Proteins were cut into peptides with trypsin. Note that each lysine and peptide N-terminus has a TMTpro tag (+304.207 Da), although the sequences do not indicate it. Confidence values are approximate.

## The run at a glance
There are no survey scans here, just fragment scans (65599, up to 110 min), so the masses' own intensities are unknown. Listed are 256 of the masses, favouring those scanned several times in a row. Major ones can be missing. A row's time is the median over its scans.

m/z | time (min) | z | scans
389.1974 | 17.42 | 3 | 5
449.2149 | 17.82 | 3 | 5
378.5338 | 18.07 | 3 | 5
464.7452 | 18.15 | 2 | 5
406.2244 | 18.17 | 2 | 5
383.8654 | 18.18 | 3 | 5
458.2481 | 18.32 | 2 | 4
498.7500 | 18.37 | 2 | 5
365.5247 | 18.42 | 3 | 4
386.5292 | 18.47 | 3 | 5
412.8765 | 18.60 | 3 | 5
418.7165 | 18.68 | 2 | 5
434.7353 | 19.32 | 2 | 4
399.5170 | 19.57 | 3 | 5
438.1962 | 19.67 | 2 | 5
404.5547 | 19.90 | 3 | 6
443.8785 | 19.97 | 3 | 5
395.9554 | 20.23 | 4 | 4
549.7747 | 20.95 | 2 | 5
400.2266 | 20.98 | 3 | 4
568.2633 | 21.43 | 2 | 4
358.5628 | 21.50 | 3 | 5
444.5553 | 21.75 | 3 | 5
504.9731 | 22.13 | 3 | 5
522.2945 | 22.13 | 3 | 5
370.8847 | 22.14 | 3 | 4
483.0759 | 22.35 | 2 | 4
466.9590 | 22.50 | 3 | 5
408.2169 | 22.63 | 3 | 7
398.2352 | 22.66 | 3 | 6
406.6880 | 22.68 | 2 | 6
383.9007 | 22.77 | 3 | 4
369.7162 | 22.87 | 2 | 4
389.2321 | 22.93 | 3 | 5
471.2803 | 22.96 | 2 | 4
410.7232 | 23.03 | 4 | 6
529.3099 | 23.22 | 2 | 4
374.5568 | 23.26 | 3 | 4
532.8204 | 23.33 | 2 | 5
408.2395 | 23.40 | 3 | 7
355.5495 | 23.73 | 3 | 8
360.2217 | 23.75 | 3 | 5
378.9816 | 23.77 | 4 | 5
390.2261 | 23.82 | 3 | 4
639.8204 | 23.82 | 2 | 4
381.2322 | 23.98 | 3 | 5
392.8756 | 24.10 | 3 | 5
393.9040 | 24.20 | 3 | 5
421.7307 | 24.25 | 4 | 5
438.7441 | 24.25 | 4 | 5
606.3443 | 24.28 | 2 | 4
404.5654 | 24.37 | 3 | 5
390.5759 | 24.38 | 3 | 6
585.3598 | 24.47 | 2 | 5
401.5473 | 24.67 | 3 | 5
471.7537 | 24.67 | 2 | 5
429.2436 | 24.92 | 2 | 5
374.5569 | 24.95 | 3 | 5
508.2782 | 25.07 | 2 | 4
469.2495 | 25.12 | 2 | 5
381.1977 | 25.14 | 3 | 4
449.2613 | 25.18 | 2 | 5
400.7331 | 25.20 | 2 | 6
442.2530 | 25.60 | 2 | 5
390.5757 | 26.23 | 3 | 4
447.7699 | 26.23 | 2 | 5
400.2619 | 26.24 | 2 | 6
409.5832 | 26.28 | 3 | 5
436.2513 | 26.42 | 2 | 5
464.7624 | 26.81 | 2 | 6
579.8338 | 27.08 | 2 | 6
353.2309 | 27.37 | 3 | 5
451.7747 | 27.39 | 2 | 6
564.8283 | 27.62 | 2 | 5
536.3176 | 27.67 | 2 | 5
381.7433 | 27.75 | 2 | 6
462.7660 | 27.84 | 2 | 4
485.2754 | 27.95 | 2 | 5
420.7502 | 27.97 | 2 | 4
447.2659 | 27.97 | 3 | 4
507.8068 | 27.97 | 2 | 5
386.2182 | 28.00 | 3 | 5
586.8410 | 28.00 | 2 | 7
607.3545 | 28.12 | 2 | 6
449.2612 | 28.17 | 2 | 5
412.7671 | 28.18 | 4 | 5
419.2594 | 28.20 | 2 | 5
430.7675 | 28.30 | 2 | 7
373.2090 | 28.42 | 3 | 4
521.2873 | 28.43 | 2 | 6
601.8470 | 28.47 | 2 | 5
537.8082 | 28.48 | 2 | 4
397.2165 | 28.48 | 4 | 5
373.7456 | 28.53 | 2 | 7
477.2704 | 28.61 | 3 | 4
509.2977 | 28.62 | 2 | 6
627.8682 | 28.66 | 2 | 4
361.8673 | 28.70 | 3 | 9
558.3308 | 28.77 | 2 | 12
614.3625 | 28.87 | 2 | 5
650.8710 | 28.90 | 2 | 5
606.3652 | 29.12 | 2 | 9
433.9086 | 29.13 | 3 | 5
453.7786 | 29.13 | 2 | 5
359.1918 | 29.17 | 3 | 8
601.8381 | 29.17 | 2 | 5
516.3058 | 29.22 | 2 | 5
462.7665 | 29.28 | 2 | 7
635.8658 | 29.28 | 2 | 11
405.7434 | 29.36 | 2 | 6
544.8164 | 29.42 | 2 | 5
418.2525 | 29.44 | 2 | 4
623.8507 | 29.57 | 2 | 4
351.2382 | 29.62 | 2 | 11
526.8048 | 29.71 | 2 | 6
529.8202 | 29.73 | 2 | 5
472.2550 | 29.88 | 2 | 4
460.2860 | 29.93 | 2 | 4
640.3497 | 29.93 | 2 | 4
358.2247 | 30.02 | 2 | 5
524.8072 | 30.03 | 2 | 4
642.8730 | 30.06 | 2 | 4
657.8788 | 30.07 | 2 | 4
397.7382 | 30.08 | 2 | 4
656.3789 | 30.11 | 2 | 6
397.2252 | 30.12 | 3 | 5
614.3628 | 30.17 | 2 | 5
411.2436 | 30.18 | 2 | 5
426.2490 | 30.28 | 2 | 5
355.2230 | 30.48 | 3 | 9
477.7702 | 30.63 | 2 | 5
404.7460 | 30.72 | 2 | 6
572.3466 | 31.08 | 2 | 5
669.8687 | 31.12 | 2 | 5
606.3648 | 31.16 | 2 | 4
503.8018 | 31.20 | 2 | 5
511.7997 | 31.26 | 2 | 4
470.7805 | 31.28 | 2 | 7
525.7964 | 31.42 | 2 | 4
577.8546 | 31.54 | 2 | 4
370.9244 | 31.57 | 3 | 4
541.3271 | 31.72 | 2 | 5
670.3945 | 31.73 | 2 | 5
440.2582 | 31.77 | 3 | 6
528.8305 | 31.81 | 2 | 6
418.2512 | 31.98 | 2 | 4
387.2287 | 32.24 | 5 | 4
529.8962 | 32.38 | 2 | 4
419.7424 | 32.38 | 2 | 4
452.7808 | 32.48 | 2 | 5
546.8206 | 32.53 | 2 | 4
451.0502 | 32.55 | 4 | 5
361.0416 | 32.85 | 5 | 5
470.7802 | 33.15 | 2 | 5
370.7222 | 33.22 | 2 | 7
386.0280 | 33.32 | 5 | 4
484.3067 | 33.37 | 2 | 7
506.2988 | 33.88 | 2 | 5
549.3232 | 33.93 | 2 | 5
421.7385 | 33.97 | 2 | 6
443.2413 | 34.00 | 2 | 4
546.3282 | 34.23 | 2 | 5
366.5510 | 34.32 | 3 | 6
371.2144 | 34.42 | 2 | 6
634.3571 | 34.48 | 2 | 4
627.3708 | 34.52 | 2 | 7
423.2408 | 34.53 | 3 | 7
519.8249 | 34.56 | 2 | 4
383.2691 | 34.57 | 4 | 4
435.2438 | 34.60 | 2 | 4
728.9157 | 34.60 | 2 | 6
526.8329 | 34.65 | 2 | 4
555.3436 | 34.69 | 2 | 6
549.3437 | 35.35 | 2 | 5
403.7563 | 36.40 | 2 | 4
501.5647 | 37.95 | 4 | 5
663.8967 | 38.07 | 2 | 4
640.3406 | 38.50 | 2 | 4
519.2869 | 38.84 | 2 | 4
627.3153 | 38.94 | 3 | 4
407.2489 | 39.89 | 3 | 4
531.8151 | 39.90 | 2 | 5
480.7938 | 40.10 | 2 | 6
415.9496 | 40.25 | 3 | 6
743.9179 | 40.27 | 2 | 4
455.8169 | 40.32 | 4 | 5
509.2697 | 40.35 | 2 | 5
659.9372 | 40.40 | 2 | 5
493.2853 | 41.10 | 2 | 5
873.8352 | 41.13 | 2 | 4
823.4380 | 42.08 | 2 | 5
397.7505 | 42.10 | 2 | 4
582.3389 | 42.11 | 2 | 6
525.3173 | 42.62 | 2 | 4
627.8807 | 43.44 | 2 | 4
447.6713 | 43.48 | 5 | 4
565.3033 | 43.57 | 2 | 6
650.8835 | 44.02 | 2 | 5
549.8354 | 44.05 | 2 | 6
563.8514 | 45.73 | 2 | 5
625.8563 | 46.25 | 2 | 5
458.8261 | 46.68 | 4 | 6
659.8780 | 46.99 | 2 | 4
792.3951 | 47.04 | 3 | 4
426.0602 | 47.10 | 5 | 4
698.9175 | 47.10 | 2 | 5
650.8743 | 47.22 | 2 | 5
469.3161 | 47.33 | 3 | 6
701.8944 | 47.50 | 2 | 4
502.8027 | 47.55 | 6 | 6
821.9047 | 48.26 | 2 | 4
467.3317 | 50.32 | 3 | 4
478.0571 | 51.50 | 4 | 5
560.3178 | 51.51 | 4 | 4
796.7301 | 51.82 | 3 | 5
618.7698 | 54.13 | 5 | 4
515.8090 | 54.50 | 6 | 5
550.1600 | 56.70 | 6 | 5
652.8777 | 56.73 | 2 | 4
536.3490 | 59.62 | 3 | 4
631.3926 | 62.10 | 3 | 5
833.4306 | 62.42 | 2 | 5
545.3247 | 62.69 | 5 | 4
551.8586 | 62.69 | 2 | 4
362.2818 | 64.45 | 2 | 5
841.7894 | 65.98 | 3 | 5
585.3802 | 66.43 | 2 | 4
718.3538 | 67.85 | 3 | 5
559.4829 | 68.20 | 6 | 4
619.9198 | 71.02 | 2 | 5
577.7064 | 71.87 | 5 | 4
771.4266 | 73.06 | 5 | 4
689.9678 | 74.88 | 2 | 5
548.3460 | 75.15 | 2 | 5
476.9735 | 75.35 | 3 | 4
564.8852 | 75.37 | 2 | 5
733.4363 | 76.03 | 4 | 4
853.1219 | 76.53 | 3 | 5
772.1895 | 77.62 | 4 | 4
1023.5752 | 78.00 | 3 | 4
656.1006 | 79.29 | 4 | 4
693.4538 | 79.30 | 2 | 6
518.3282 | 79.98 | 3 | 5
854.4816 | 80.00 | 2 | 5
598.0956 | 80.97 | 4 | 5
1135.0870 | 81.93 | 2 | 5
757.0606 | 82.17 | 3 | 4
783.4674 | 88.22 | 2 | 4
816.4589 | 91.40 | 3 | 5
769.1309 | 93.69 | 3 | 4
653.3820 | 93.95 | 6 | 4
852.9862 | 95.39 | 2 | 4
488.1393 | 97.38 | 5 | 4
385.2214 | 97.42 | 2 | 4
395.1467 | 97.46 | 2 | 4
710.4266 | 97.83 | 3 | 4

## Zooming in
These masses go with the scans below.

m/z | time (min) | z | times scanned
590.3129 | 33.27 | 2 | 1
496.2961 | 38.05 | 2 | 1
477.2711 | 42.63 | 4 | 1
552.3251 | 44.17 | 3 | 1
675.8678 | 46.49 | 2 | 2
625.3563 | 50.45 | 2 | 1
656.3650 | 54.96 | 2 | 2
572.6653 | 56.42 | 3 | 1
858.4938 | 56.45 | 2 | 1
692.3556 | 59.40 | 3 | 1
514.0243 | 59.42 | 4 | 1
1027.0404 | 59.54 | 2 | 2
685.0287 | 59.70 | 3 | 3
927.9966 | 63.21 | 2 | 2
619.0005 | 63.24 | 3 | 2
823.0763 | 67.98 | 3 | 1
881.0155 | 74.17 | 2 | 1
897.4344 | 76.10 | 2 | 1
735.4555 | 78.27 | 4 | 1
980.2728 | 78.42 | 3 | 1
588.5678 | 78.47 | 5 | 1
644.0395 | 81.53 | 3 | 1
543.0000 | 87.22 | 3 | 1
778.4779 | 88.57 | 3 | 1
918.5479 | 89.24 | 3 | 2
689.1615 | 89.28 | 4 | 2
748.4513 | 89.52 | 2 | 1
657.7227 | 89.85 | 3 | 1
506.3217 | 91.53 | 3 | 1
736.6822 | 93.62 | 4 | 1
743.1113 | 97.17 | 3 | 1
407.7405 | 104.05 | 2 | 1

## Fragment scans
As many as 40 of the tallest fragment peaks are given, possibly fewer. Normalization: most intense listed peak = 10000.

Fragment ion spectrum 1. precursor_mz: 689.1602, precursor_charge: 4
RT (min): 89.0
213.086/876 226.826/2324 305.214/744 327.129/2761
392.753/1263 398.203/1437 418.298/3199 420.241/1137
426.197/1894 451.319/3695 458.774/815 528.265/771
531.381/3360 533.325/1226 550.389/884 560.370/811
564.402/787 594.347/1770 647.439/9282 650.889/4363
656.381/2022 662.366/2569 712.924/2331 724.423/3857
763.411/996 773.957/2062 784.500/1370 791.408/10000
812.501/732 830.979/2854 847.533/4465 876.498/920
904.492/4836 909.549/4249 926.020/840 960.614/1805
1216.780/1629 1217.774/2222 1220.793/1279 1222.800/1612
First choice: KETYGLFVNIAPGVTGLLPR
P(correct): 90%
Close rivals: -
Matched peaks: intact tag at 305.214; b5++ at 594.347; b6++ at 650.889; b7++ at 724.423; b8++ at 773.957; y8+ at 812.501; b9++ at 830.979; y9+ at 909.549
Probable co-eluting peptide: DLEEIPDNVIADLDIHPVK [z=4] - y1+ at 451.319; b2+ at 533.325; y2+ at 550.389; y3+ at 647.439; b3+ at 662.366; y4+ at 784.500; b4+ at 791.408; b5+ at 904.492

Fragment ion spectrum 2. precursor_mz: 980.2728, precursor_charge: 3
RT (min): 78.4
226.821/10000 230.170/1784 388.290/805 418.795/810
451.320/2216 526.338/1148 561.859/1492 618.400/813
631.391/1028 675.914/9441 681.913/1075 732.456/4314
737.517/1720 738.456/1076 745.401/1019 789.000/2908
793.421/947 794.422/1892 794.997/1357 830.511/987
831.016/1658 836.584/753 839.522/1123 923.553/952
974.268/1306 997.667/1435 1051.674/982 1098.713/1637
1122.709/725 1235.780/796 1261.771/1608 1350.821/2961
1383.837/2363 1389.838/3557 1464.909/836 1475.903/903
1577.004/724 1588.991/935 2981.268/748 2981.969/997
First choice: KVSQALDILTYTNKK
P(correct): 99%
Close rivals: -
Matched peaks: b2++ at 418.795; y1+ at 451.320; b4++ at 526.338; b5++ at 561.859; b6++ at 618.400; y5++ at 631.391; b7++ at 675.914; y6++ at 681.913; b8++ at 732.456; b1+ at 737.517; y7++ at 738.456; b9++ at 789.000; y8++ at 794.997; b10-H2O++ at 830.511; b10-NH3++ at 831.016; b2+ at 836.584; b10++ at 839.522; p-H2O+++ at 974.268; y3+ at 997.667; b4+ at 1051.674; y4+ at 1098.713; b5+ at 1122.709; y5+ at 1261.771; b7+ at 1350.821; y7+ at 1475.903; y8+ at 1588.991

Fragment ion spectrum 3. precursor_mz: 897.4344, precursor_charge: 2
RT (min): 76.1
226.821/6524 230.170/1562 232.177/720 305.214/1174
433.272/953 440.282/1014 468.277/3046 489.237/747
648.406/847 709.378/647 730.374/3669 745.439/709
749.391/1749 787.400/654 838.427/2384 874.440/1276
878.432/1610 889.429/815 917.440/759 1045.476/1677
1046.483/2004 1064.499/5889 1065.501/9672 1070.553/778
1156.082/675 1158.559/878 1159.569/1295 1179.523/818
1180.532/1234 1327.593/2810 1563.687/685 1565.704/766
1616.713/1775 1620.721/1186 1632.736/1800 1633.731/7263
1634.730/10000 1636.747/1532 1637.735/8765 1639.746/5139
First choice: YFN[Deamidated]GEELFANER
P(correct): 99%
Close rivals: -
Matched peaks: intact tag at 305.214; a1+ at 440.282; b1+ at 468.277; y4+ at 489.237; b3+ at 730.374; y6+ at 749.391; y7+ at 878.432; b6+ at 1045.476; y9-H2O+ at 1046.483; y9+ at 1064.499; b7+ at 1158.559; y10+ at 1179.523

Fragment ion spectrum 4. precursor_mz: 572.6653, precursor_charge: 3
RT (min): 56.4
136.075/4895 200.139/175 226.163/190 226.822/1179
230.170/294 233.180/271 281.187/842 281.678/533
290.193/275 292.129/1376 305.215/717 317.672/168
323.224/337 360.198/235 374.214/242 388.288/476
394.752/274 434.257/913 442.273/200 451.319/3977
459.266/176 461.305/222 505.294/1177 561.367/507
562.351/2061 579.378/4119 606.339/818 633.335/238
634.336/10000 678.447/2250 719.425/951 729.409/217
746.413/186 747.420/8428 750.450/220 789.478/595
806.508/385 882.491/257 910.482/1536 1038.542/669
First choice: EAEIYQVQK
P(correct): 99%
Close rivals: -
Matched peaks: immonium Y at 136.075; y1++ at 226.163; y2-NH3++ at 281.678; y2++ at 290.193; internal-YQ at 292.129; intact tag at 305.215; b1+ at 434.257; y1+ at 451.319; b2+ at 505.294; y2-H2O+ at 561.367; y2-NH3+ at 562.351; y2+ at 579.378; b3+ at 634.336; y3+ at 678.447; a4+ at 719.425; b4-H2O+ at 729.409; b4+ at 747.420; y4-NH3+ at 789.478; y4+ at 806.508; a5+ at 882.491; b5+ at 910.482; b6+ at 1038.542

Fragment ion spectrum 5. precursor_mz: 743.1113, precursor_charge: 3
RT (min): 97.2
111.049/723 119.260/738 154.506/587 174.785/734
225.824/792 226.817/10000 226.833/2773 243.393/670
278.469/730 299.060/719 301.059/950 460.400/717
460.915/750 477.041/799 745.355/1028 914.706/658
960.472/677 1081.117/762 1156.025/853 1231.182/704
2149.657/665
First choice: no peptide assigned

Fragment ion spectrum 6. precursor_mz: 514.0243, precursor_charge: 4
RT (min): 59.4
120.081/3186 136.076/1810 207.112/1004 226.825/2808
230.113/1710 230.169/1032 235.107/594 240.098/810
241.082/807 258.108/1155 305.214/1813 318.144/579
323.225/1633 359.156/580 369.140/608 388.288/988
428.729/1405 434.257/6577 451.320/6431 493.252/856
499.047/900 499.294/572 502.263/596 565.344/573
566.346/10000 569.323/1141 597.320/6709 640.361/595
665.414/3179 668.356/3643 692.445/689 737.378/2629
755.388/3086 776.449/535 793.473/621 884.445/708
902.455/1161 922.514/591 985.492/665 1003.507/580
First choice: EYASFTQEQVDK
P(correct): 99%
Close rivals: -
Matched peaks: immonium F at 120.081; immonium Y at 136.076; internal-YA-CO at 207.112; internal-TQ at 230.113; internal-YA at 235.107; internal-QE-H2O at 240.098; internal-QE at 258.108; intact tag at 305.214; internal-TQE at 359.156; b1+ at 434.257; y1+ at 451.320; y2+ at 566.346; a2+ at 569.323; b2+ at 597.320; a3+ at 640.361; y3+ at 665.414; b3+ at 668.356; b4-H2O+ at 737.378; b4+ at 755.388; y4-NH3+ at 776.449; y4+ at 793.473; b5-H2O+ at 884.445; b5+ at 902.455; y5+ at 922.514; b6-H2O+ at 985.492; b6+ at 1003.507

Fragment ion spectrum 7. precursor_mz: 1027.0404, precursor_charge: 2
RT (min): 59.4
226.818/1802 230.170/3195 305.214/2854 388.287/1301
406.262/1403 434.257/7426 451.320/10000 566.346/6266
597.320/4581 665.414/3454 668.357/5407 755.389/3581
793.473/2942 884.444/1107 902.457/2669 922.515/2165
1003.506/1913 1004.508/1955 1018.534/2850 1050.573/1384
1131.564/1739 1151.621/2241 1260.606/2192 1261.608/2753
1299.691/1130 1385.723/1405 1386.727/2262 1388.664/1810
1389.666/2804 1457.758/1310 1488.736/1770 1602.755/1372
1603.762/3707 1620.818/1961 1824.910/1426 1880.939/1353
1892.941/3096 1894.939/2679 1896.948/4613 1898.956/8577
Same neutral mass as scan 6, in a different charge state and at about the same time. Recurring here: that scan's b4+, b5+, b6+, y1+, y2+, y3+, y4+ and y5+.
First choice: EYASFTQEQVDK
P(correct): 99%
Close rivals: -
Matched peaks: intact tag at 305.214; a1+ at 406.262; b1+ at 434.257; y1+ at 451.320; y2+ at 566.346; b2+ at 597.320; y3+ at 665.414; b3+ at 668.357; b4+ at 755.389; y4+ at 793.473; b5-H2O+ at 884.444; b5+ at 902.457; y5+ at 922.515; b6+ at 1003.506; b6+ isotope at 1004.508; p-NH3++ at 1018.534; y6+ at 1050.573; b7+ at 1131.564; y7+ at 1151.621; b8+ at 1260.606; b8+ isotope at 1261.608; y9+ at 1385.723; y9+ isotope at 1386.727; b9+ at 1388.664; b9+ isotope at 1389.666; b11+ at 1602.755

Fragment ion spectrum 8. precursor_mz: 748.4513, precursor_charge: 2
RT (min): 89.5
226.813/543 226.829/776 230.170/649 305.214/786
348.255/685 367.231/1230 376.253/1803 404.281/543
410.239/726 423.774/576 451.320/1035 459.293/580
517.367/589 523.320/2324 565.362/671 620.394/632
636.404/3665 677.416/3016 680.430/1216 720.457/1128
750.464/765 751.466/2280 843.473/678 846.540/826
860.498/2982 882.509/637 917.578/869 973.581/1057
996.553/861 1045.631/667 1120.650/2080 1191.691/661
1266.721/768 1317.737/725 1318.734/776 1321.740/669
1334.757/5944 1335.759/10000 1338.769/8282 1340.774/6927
First choice: AFLPLAQYLR
P(correct): 99%
Close rivals: -
Matched peaks: intact tag at 305.214; a1+ at 348.255; b1+ at 376.253; internal-PLAQ at 410.239; b2+ at 523.320; b3+ at 636.404; y7-NH3+ at 843.473; b5+ at 846.540; y7+ at 860.498; b6+ at 917.578; y8+ at 973.581; b7+ at 1045.631; y9+ at 1120.650
Probable co-eluting peptide: VLYAMNVLGNDWNK [z=3] - y1+ at 451.320; b2+ at 517.367; y2+ at 565.362; b3+ at 680.430; b4+ at 751.466; b5+ at 882.509; b6+ at 996.553

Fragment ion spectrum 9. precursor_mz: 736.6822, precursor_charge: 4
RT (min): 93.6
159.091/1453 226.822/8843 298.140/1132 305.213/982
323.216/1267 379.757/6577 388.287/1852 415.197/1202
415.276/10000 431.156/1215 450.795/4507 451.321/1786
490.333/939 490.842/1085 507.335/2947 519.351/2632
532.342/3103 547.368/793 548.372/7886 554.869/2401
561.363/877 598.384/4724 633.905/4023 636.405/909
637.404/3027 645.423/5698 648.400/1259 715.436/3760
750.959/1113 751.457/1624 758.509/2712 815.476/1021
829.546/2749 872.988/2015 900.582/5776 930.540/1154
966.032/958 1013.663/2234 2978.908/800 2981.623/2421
First choice: GAVLLAALWDEAYASAGKPK
P(correct): 99%
Close rivals: -
Matched peaks: immonium W at 159.091; intact tag at 305.213; internal-LWD at 415.197; internal-WDE at 431.156; y1+ at 451.321; internal-GK at 490.333; y3++ at 490.842; y4++ at 519.351; b3+ at 532.342; y2+ at 548.372; y5++ at 554.869; internal-AGK at 561.363; y6++ at 598.384; y7++ at 633.905; b4+ at 645.423; internal-SAGK at 648.400; y8++ at 715.436; y9++ at 750.959; y9++ isotope at 751.457; b5+ at 758.509; y10++ at 815.476; b6+ at 829.546; y11++ at 872.988; b7+ at 900.582; y12++ at 966.032; b8+ at 1013.663

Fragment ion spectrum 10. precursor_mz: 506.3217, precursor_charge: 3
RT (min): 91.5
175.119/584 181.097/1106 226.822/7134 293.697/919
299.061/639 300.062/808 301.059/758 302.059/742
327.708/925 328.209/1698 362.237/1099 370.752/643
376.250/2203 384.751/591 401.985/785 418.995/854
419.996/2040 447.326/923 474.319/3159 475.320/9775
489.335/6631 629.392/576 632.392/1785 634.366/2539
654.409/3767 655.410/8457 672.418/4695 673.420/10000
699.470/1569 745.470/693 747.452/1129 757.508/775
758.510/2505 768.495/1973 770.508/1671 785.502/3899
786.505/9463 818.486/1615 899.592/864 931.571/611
First choice: AIPLAIQFLAR
P(correct): 99%
Close rivals: -
Matched peaks: y1+ at 175.119; b1+ at 376.250; b2+ at 489.335; y5+ at 634.366; b4+ at 699.470; y6+ at 747.452; b5+ at 770.508; y7+ at 818.486; y8+ at 931.571

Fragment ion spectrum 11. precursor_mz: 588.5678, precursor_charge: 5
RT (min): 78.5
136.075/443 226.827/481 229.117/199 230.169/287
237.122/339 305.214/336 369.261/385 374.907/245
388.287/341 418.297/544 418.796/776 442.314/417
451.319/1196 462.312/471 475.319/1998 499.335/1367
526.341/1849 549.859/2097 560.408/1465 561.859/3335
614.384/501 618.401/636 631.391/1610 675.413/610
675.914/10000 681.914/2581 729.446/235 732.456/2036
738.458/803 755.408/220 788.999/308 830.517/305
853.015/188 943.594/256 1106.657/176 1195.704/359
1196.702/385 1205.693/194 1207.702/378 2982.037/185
Same neutral mass as scan 2, in a different charge state and at about the same time. Shared peaks include that scan's b6++, b7++, b8++, b9++, y1+, y5++, y6++ and y7++.
First choice: KVSQALDILTYTNKK
P(correct): 99%
Close rivals: -
Matched peaks: immonium Y at 136.075; internal-LD at 229.117; intact tag at 305.214; b1++ at 369.261; b2++ at 418.796; y2++ at 442.314; y1+ at 451.319; b3++ at 462.312; y3++ at 499.335; b4++ at 526.341; y4++ at 549.859; b5++ at 561.859; b6++ at 618.401; y5++ at 631.391; b7++ at 675.914; y6++ at 681.914; y7-H2O++ at 729.446; b8++ at 732.456; y7++ at 738.458; b9++ at 788.999; b10-H2O++ at 830.517

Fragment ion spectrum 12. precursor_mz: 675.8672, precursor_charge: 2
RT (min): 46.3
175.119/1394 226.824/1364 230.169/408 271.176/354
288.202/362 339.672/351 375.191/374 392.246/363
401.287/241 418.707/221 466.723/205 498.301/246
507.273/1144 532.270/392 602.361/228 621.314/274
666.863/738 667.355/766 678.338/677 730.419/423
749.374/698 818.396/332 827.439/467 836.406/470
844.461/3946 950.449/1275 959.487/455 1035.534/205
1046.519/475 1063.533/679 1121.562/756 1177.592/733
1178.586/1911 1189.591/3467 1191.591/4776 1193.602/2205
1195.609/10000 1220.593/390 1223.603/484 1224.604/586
First choice: SDNGASNLLR
P(correct): 99%
Close rivals: -
Matched peaks: y1+ at 175.119; y2-NH3+ at 271.176; y2+ at 288.202; b1+ at 392.246; y3+ at 401.287; y4-NH3+ at 498.301; b2+ at 507.273; y5+ at 602.361; b3+ at 621.314; p-H2O++ at 666.863; p-NH3++ at 667.355; b4+ at 678.338; y7+ at 730.419; b5+ at 749.374; b6-H2O+ at 818.396; y8-NH3+ at 827.439; b6+ at 836.406; y8+ at 844.461; b7+ at 950.449; y9+ at 959.487; a8+ at 1035.534; b8+ at 1063.533

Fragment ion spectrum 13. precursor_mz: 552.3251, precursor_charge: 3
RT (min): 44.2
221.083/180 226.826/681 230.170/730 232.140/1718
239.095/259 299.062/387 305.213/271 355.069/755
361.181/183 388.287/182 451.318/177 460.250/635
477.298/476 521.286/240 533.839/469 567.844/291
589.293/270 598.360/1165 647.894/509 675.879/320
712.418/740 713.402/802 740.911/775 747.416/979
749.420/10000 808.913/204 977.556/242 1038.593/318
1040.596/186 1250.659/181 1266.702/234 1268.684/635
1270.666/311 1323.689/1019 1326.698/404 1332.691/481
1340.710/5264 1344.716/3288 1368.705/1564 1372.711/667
First choice: SEKLEVEGR
P(correct): 99%
Close rivals: -
Matched peaks: y2+ at 232.140; intact tag at 305.213; y3+ at 361.181; y4+ at 460.250; b3++ at 477.298; b2+ at 521.286; b4++ at 533.839; y7++ at 567.844; y5+ at 589.293; b5++ at 598.360; b6++ at 647.894; b7++ at 712.418

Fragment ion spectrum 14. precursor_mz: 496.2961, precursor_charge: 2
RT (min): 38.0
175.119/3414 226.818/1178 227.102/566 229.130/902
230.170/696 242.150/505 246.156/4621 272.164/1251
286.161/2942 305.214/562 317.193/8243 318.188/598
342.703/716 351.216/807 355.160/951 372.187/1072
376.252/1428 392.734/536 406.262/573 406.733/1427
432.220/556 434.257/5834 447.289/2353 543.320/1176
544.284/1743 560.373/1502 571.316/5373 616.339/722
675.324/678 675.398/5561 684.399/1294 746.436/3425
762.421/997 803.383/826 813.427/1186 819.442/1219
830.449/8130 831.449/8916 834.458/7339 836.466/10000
First choice: AALDAAR
P(correct): 85%
Close rivals: -
Matched peaks: y1+ at 175.119; y2-NH3+ at 229.130; y2+ at 246.156; intact tag at 305.214; y3+ at 317.193; b1+ at 376.252; y4+ at 432.220; b2+ at 447.289; b3+ at 560.373; y6+ at 616.339; b4+ at 675.398; b5+ at 746.436

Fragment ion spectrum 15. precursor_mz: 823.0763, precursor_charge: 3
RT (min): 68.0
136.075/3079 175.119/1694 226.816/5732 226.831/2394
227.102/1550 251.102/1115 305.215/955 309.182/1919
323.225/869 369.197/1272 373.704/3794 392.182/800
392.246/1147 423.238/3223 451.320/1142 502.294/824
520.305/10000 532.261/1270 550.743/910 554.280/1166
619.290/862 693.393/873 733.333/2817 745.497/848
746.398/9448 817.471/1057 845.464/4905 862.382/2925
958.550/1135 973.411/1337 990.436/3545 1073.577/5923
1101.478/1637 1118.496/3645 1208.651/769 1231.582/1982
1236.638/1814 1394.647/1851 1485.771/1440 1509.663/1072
First choice: SQPEVLDYLQQENSYGHR
P(correct): 99%
Close rivals: -
Matched peaks: immonium Y at 136.075; y1+ at 175.119; internal-PE at 227.102; internal-SY at 251.102; intact tag at 305.215; y3+ at 369.197; internal-LDY at 392.182; b1+ at 392.246; b2-H2O+ at 502.294; b2+ at 520.305; y4+ at 532.261; y9-H2O++ at 550.743; internal-PEVLD at 554.280; y5+ at 619.290; y6+ at 733.333; b4+ at 746.398; a5+ at 817.471; b5+ at 845.464; y7+ at 862.382; b6+ at 958.550; y8-NH3+ at 973.411; y8+ at 990.436; b7+ at 1073.577; y9-NH3+ at 1101.478; y9+ at 1118.496; a8+ at 1208.651; y10+ at 1231.582; b8+ at 1236.638; y11+ at 1394.647; y12+ at 1509.663

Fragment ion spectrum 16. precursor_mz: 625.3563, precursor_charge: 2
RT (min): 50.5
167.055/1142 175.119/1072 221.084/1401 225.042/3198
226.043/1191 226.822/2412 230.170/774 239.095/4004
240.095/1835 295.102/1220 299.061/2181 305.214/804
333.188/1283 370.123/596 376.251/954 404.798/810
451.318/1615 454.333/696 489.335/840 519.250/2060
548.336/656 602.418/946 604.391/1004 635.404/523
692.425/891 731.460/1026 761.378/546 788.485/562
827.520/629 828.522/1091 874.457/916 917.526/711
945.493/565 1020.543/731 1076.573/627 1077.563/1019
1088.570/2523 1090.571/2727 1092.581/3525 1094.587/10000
First choice: ALLEGESAR
P(correct): 99%
Close rivals: -
Matched peaks: y1+ at 175.119; intact tag at 305.214; y3+ at 333.188; b1+ at 376.251; b2+ at 489.335; y5+ at 519.250; b3+ at 602.418; b4+ at 731.460; y7+ at 761.378; b5+ at 788.485; y8+ at 874.457; b6+ at 917.526

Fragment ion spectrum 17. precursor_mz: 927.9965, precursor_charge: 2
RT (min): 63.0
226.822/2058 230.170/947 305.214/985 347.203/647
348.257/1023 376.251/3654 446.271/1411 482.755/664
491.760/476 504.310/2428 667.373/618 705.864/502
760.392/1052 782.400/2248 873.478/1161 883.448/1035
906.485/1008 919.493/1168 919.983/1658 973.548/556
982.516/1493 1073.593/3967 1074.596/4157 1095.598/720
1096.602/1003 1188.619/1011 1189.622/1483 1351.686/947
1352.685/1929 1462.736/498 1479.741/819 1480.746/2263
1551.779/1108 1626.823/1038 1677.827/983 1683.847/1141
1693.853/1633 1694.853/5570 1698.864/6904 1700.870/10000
First choice: AQYDTVLANEVTAR
P(correct): 99%
Close rivals: -
Matched peaks: intact tag at 305.214; y3+ at 347.203; a1+ at 348.257; b1+ at 376.251; y4+ at 446.271; b2+ at 504.310; b3+ at 667.373; y7+ at 760.392; b4+ at 782.400; y8+ at 873.478; b5+ at 883.448; b6+ at 982.516; y10+ at 1073.593; y10+ isotope at 1074.596; b7+ at 1095.598; y11+ at 1188.619; y11+ isotope at 1189.622; y12+ at 1351.686; y13+ at 1479.741

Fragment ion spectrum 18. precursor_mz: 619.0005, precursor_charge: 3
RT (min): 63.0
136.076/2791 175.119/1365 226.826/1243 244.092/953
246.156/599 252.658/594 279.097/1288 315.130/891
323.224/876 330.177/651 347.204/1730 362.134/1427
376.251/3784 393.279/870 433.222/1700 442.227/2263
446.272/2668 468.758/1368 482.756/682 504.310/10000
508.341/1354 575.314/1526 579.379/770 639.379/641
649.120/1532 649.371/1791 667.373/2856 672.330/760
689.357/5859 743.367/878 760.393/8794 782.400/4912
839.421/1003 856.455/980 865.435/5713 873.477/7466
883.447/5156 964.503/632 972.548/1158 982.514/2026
Same neutral mass as scan 17, at another charge and at about the same time. Shared peaks include that scan's b3+, b4+, b5+, b6+, y3+, y4+, y7+ and y8+.
First choice: AQYDTVLANEVTAR
P(correct): 99%
Close rivals: -
Matched peaks: immonium Y at 136.076; y1+ at 175.119; internal-NE at 244.092; y2+ at 246.156; internal-YD at 279.097; internal-ANE at 315.130; y3-NH3+ at 330.177; y3+ at 347.204; b1+ at 376.251; y4+ at 446.272; b2+ at 504.310; y5+ at 575.314; a3+ at 639.379; b3+ at 667.373; y6-NH3+ at 672.330; y6+ at 689.357; y7-NH3+ at 743.367; y7+ at 760.393; b4+ at 782.400; y8-NH3+ at 856.455; b5-H2O+ at 865.435; y8+ at 873.477; b5+ at 883.447; b6-H2O+ at 964.503; y9+ at 972.548; b6+ at 982.514

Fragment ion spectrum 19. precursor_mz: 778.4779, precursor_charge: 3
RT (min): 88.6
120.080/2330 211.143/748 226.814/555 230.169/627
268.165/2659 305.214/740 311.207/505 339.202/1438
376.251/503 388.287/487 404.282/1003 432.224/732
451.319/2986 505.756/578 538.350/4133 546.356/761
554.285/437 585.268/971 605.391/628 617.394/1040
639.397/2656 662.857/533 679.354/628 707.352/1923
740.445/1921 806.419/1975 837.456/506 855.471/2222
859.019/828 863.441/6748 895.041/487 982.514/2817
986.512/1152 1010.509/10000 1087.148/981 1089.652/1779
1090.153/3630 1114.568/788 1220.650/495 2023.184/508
First choice: AGIAPIKETLAAAIVMR
P(correct): 60%
Close rivals: -
Matched peaks: intact tag at 305.214; b1+ at 376.251; b3+ at 546.356; b4+ at 617.394; y13++ at 859.019

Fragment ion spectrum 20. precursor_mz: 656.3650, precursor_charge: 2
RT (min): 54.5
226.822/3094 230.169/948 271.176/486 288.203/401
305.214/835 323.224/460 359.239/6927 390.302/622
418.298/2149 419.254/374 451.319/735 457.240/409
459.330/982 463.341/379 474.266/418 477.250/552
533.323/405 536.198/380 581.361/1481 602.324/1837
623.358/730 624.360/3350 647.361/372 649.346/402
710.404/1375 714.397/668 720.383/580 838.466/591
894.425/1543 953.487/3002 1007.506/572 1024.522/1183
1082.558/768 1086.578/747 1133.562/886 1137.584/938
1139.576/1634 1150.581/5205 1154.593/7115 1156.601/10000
First choice: LYEQDALR
P(correct): 99%
Close rivals: -
Matched peaks: y2-NH3+ at 271.176; y2+ at 288.203; intact tag at 305.214; y3+ at 359.239; a1+ at 390.302; b1+ at 418.298; y4-NH3+ at 457.240; y4+ at 474.266; internal-YEQD at 536.198; b2+ at 581.361; y5+ at 602.324; p-H2O++ at 647.361; b3+ at 710.404; b4+ at 838.466; y7+ at 894.425; b5+ at 953.487; b6-NH3+ at 1007.506; b6+ at 1024.522

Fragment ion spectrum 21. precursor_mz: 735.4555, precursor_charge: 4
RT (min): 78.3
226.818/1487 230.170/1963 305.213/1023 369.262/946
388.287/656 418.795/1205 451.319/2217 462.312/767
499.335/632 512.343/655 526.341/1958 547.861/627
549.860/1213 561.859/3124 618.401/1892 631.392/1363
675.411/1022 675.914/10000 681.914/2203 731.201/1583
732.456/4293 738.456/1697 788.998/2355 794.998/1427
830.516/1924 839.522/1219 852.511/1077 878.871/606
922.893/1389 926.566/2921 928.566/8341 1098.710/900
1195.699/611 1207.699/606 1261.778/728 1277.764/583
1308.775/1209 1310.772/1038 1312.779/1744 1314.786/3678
Same neutral mass as scan 2, at another charge and at about the same time. Recurring here: scan 2's b10++, y1+, y4+, y5+, y5++, y6++, y7++ and y8++.
First choice: KVSQALDILTYTNKK
P(correct): 99%
Close rivals: -
Matched peaks: intact tag at 305.213; b1++ at 369.262; b2++ at 418.795; y1+ at 451.319; b3++ at 462.312; y3++ at 499.335; b4++ at 526.341; y4++ at 549.860; b5++ at 561.859; b6++ at 618.401; y5++ at 631.392; b7++ at 675.914; y6++ at 681.914; p-NH3++++ at 731.201; b8++ at 732.456; y7++ at 738.456; b9++ at 788.998; y8++ at 794.998; b10-H2O++ at 830.516; b10++ at 839.522; y9++ at 852.511; y4+ at 1098.710; y5+ at 1261.778

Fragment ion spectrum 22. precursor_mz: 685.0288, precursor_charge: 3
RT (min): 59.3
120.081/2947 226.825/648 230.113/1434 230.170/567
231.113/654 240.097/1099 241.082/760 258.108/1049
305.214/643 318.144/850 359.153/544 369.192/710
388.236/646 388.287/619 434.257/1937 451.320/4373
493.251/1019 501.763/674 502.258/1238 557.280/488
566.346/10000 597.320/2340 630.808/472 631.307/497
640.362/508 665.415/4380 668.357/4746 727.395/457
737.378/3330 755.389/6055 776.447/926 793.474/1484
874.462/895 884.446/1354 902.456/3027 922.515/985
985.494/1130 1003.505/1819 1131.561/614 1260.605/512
The same neutral mass as scan 7, at another charge and at about the same time. The peaks in common include that scan's b6+, b7+, b8+, y1+, y2+, y3+, y4+ and y5+.
First choice: EYASFTQEQVDK
P(correct): 99%
Close rivals: -
Matched peaks: immonium F at 120.081; internal-TQ at 230.113; internal-QE-H2O at 240.097; internal-QE at 258.108; intact tag at 305.214; internal-TQE at 359.153; y4-H2O++ at 388.236; b1+ at 434.257; y1+ at 451.320; y2+ at 566.346; b2+ at 597.320; a3+ at 640.362; y3+ at 665.415; b3+ at 668.357; a4+ at 727.395; b4-H2O+ at 737.378; b4+ at 755.389; y4-NH3+ at 776.447; y4+ at 793.474; a5+ at 874.462; b5-H2O+ at 884.446; b5+ at 902.456; y5+ at 922.515; b6-H2O+ at 985.494; b6+ at 1003.505; b7+ at 1131.561; b8+ at 1260.605

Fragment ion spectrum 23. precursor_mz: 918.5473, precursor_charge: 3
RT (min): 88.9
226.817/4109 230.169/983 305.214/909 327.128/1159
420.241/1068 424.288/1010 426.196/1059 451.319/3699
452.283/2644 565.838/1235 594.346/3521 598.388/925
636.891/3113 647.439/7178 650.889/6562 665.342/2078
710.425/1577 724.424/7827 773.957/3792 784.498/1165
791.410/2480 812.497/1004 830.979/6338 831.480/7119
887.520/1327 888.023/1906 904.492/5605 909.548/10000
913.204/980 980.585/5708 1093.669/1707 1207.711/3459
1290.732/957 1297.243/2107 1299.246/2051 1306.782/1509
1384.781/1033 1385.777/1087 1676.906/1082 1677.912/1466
Same neutral mass as scan 1, in a different charge state and at about the same time. The peaks in common include scan 1's b5++, b6++, b7++, b8++, b9++, y8+ and y9+.
First choice: KETYGLFVNIAPGVTGLLPR
P(correct): 90%
Close rivals: -
Matched peaks: intact tag at 305.214; b4++ at 565.838; b5++ at 594.346; b6++ at 650.889; b7++ at 724.424; b8++ at 773.957; y8+ at 812.497; b9++ at 830.979; b9++ isotope at 831.480; b10++ at 887.520; b10++ isotope at 888.023; y9+ at 909.548; y10+ at 980.585; y11+ at 1093.669; y12+ at 1207.711; y13+ at 1306.782

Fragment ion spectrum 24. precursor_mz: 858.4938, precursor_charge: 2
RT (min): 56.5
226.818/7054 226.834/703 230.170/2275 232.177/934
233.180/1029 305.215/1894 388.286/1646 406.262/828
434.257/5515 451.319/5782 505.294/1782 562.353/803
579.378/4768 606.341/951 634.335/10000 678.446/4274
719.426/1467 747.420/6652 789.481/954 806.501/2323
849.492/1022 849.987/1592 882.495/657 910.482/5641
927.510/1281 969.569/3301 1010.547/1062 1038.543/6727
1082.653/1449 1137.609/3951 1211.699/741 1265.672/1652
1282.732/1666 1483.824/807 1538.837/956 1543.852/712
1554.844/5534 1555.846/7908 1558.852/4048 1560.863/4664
Same neutral mass as scan 4, in a different charge state and at about the same time. The peaks in common include that scan's b3+, b4+, b5+, b6+, y1+, y2+, y3+ and y4+.
First choice: EAEIYQVQK
P(correct): 99%
Close rivals: -
Matched peaks: intact tag at 305.215; a1+ at 406.262; b1+ at 434.257; y1+ at 451.319; b2+ at 505.294; y2-NH3+ at 562.353; y2+ at 579.378; b3+ at 634.335; y3+ at 678.446; a4+ at 719.426; b4+ at 747.420; y4-NH3+ at 789.481; y4+ at 806.501; p-H2O++ at 849.492; p-NH3++ at 849.987; b5+ at 910.482; y5+ at 969.569; a6+ at 1010.547; b6+ at 1038.543; y6+ at 1082.653; b7+ at 1137.609; y7+ at 1211.699; b8+ at 1265.672; y8+ at 1282.732

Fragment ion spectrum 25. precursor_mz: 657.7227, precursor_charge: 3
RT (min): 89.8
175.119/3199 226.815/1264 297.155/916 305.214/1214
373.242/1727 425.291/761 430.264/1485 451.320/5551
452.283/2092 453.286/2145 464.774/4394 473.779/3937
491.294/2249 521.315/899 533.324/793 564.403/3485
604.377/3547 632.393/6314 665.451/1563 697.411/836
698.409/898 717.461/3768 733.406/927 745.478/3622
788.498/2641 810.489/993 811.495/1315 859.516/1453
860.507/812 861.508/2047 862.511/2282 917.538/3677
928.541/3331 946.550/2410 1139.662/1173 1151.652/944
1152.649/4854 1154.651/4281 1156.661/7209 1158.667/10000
First choice: WILAEFNQTIK
P(correct): 99%
Close rivals: -
Matched peaks: intact tag at 305.214; y1+ at 451.320; b1+ at 491.294; y2+ at 564.403; b2+ at 604.377; y3+ at 665.451; b3+ at 717.461; b4+ at 788.498; b5+ at 917.538

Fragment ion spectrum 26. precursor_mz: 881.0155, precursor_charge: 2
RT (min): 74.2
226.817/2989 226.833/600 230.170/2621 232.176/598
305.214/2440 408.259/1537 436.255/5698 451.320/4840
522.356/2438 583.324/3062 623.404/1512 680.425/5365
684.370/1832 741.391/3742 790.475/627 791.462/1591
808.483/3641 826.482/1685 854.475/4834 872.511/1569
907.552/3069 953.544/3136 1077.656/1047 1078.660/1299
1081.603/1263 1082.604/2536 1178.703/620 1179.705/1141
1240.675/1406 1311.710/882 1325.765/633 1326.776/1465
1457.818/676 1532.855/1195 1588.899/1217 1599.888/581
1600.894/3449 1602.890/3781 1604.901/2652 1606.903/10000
First choice: MFTGIVQGTAK
P(correct): 99%
Close rivals: -
Matched peaks: intact tag at 305.214; a1+ at 408.259; b1+ at 436.255; y1+ at 451.320; y2+ at 522.356; b2+ at 583.324; y3+ at 623.404; y4+ at 680.425; b3+ at 684.370; b4+ at 741.391; y5-H2O+ at 790.475; y5-NH3+ at 791.462; y5+ at 808.483; a5+ at 826.482; b5+ at 854.475; y6+ at 907.552; b6+ at 953.544; y8+ at 1077.656; y8+ isotope at 1078.660; b7+ at 1081.603; y9+ at 1178.703; y10+ at 1325.765

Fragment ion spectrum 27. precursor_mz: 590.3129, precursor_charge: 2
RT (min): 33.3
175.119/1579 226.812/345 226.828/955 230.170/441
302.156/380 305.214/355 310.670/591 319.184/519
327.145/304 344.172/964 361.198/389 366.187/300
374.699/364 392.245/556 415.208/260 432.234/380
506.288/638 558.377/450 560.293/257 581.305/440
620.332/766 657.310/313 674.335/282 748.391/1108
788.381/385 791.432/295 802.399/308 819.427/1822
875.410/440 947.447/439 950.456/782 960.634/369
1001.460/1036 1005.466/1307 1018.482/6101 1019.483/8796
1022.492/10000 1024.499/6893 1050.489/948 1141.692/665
First choice: SNNQAWR
P(correct): 99%
Close rivals: -
Matched peaks: y1+ at 175.119; intact tag at 305.214; y2-NH3+ at 344.172; y2+ at 361.198; b1+ at 392.245; y3-NH3+ at 415.208; y3+ at 432.234; b2+ at 506.288; y4+ at 560.293; p-H2O++ at 581.305; b3+ at 620.332; y5-NH3+ at 657.310; y5+ at 674.335; b4+ at 748.391; y6+ at 788.381; a5+ at 791.432; b5-NH3+ at 802.399; b5+ at 819.427

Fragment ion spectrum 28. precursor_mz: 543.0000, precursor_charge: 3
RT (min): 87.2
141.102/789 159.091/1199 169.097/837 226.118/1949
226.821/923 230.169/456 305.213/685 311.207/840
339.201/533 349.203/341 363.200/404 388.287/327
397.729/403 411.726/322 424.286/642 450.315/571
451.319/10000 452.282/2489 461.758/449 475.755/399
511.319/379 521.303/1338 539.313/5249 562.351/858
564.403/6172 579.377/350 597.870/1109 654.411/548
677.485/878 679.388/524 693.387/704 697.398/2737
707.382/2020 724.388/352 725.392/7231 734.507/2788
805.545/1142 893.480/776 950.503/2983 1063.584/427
First choice: FSWPAGLIK
P(correct): 99%
Close rivals: -
Matched peaks: internal-PA-CO at 141.102; immonium W at 159.091; internal-PA at 169.097; internal-PAG at 226.118; intact tag at 305.213; internal-PAGL at 339.201; a1+ at 424.286; y1+ at 451.319; b1+ at 452.282; a2+ at 511.319; b2-H2O+ at 521.303; b2+ at 539.313; y2+ at 564.403; y3+ at 677.485; a3+ at 697.398; b3-H2O+ at 707.382; b3+ at 725.392; y4+ at 734.507; y5+ at 805.545; b5+ at 893.480; b6+ at 950.503; b7+ at 1063.584

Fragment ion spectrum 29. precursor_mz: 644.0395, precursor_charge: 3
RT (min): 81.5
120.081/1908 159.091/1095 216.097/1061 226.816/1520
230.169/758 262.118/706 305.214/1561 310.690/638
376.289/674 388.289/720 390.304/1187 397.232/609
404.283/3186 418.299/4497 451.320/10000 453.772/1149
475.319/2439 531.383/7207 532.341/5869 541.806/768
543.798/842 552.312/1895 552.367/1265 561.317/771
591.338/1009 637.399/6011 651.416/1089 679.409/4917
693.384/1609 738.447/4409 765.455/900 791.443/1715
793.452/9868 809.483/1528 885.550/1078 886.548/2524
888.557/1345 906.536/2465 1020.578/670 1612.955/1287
First choice: VAGFNLNTATWK
P(correct): 99%
Close rivals: -
Matched peaks: immonium F at 120.081; immonium W at 159.091; internal-NT at 216.097; internal-FN at 262.118; intact tag at 305.214; y2-NH3++ at 310.690; a1+ at 376.289; b1+ at 404.283; y1+ at 451.320; b2+ at 475.319; b3+ at 532.341; y2+ at 637.399; a4+ at 651.416; b4+ at 679.409; y3+ at 738.447; a5+ at 765.455; b5+ at 793.452; y4+ at 809.483; b6+ at 906.536; b7+ at 1020.578

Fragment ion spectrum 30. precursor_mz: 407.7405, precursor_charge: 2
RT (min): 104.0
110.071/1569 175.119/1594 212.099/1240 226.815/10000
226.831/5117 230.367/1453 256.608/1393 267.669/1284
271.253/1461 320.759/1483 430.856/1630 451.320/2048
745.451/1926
First choice: unidentified

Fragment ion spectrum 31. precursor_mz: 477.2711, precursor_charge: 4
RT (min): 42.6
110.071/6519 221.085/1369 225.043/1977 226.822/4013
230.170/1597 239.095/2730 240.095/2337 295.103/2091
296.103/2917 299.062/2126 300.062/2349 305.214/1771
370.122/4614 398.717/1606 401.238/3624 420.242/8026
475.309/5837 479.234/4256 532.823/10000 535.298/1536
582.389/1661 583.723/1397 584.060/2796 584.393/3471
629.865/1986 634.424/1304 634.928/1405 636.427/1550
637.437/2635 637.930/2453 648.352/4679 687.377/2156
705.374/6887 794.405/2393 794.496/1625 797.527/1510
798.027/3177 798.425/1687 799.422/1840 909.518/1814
First choice: DIDGHDAASIKR
P(correct): 99%
Close rivals: -
Matched peaks: immonium H at 110.071; intact tag at 305.214; y8+++ at 401.238; b1+ at 420.242; y6++ at 475.309; b6++ at 479.234; y7++ at 532.823; y9++ at 629.865; b3+ at 648.352; y10++ at 687.377; b4+ at 705.374

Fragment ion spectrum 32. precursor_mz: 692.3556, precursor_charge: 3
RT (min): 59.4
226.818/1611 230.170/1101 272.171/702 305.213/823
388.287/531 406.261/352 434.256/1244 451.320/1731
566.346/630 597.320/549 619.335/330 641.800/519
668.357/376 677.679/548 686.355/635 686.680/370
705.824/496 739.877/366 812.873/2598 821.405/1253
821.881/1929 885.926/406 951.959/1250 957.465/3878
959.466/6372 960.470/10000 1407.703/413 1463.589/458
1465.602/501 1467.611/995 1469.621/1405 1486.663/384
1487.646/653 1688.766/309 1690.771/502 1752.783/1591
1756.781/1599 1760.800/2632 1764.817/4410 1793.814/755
First choice: EYASFTQEQVDK with a sodium ion in place of a proton (+21.982 Da); the site is not settled
P(correct): 40%
Close rivals: -
Matched peaks: intact tag at 305.213; a1+ at 406.261; b1+ at 434.256; y1+ at 451.320; y2+ at 566.346; b2+ at 597.320; b3+ at 668.357; p-H2O+++ at 686.355; p-NH3+++ at 686.680; y10++ at 739.877; y11++ at 821.405; y9+ at 1407.703

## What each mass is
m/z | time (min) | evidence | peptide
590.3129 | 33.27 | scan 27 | SNNQAWR
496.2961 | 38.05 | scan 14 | AALDAAR
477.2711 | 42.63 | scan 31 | DIDGHDAASIKR
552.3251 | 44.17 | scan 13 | SEKLEVEGR
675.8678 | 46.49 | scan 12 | SDNGASNLLR
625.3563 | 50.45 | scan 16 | ALLEGESAR
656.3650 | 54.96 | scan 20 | LYEQDALR
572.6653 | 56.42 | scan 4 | EAEIYQVQK
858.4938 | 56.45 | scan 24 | EAEIYQVQK
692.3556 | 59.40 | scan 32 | EYASFTQEQVDK with a sodium ion in place of a proton (+21.982 Da) (unlocalised) (only a guess)
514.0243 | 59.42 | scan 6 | EYASFTQEQVDK
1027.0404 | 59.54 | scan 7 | EYASFTQEQVDK
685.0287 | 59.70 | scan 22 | EYASFTQEQVDK
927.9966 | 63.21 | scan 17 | AQYDTVLANEVTAR
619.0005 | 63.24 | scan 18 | AQYDTVLANEVTAR
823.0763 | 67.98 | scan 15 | SQPEVLDYLQQENSYGHR
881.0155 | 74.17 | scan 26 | MFTGIVQGTAK
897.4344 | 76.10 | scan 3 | YFN[Deamidated]GEELFANER
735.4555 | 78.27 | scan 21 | KVSQALDILTYTNKK
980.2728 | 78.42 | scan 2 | KVSQALDILTYTNKK
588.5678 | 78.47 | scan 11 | KVSQALDILTYTNKK
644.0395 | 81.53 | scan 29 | VAGFNLNTATWK
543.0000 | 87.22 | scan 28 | FSWPAGLIK
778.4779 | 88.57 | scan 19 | AGIAPIKETLAAAIVMR (uncertain)
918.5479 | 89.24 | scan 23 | KETYGLFVNIAPGVTGLLPR
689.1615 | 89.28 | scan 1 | KETYGLFVNIAPGVTGLLPR
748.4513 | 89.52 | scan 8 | AFLPLAQYLR
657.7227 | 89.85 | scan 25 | WILAEFNQTIK
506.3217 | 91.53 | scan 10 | AIPLAIQFLAR
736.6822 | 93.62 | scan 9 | GAVLLAALWDEAYASAGKPK
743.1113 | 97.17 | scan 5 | unassigned
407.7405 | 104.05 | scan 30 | unassigned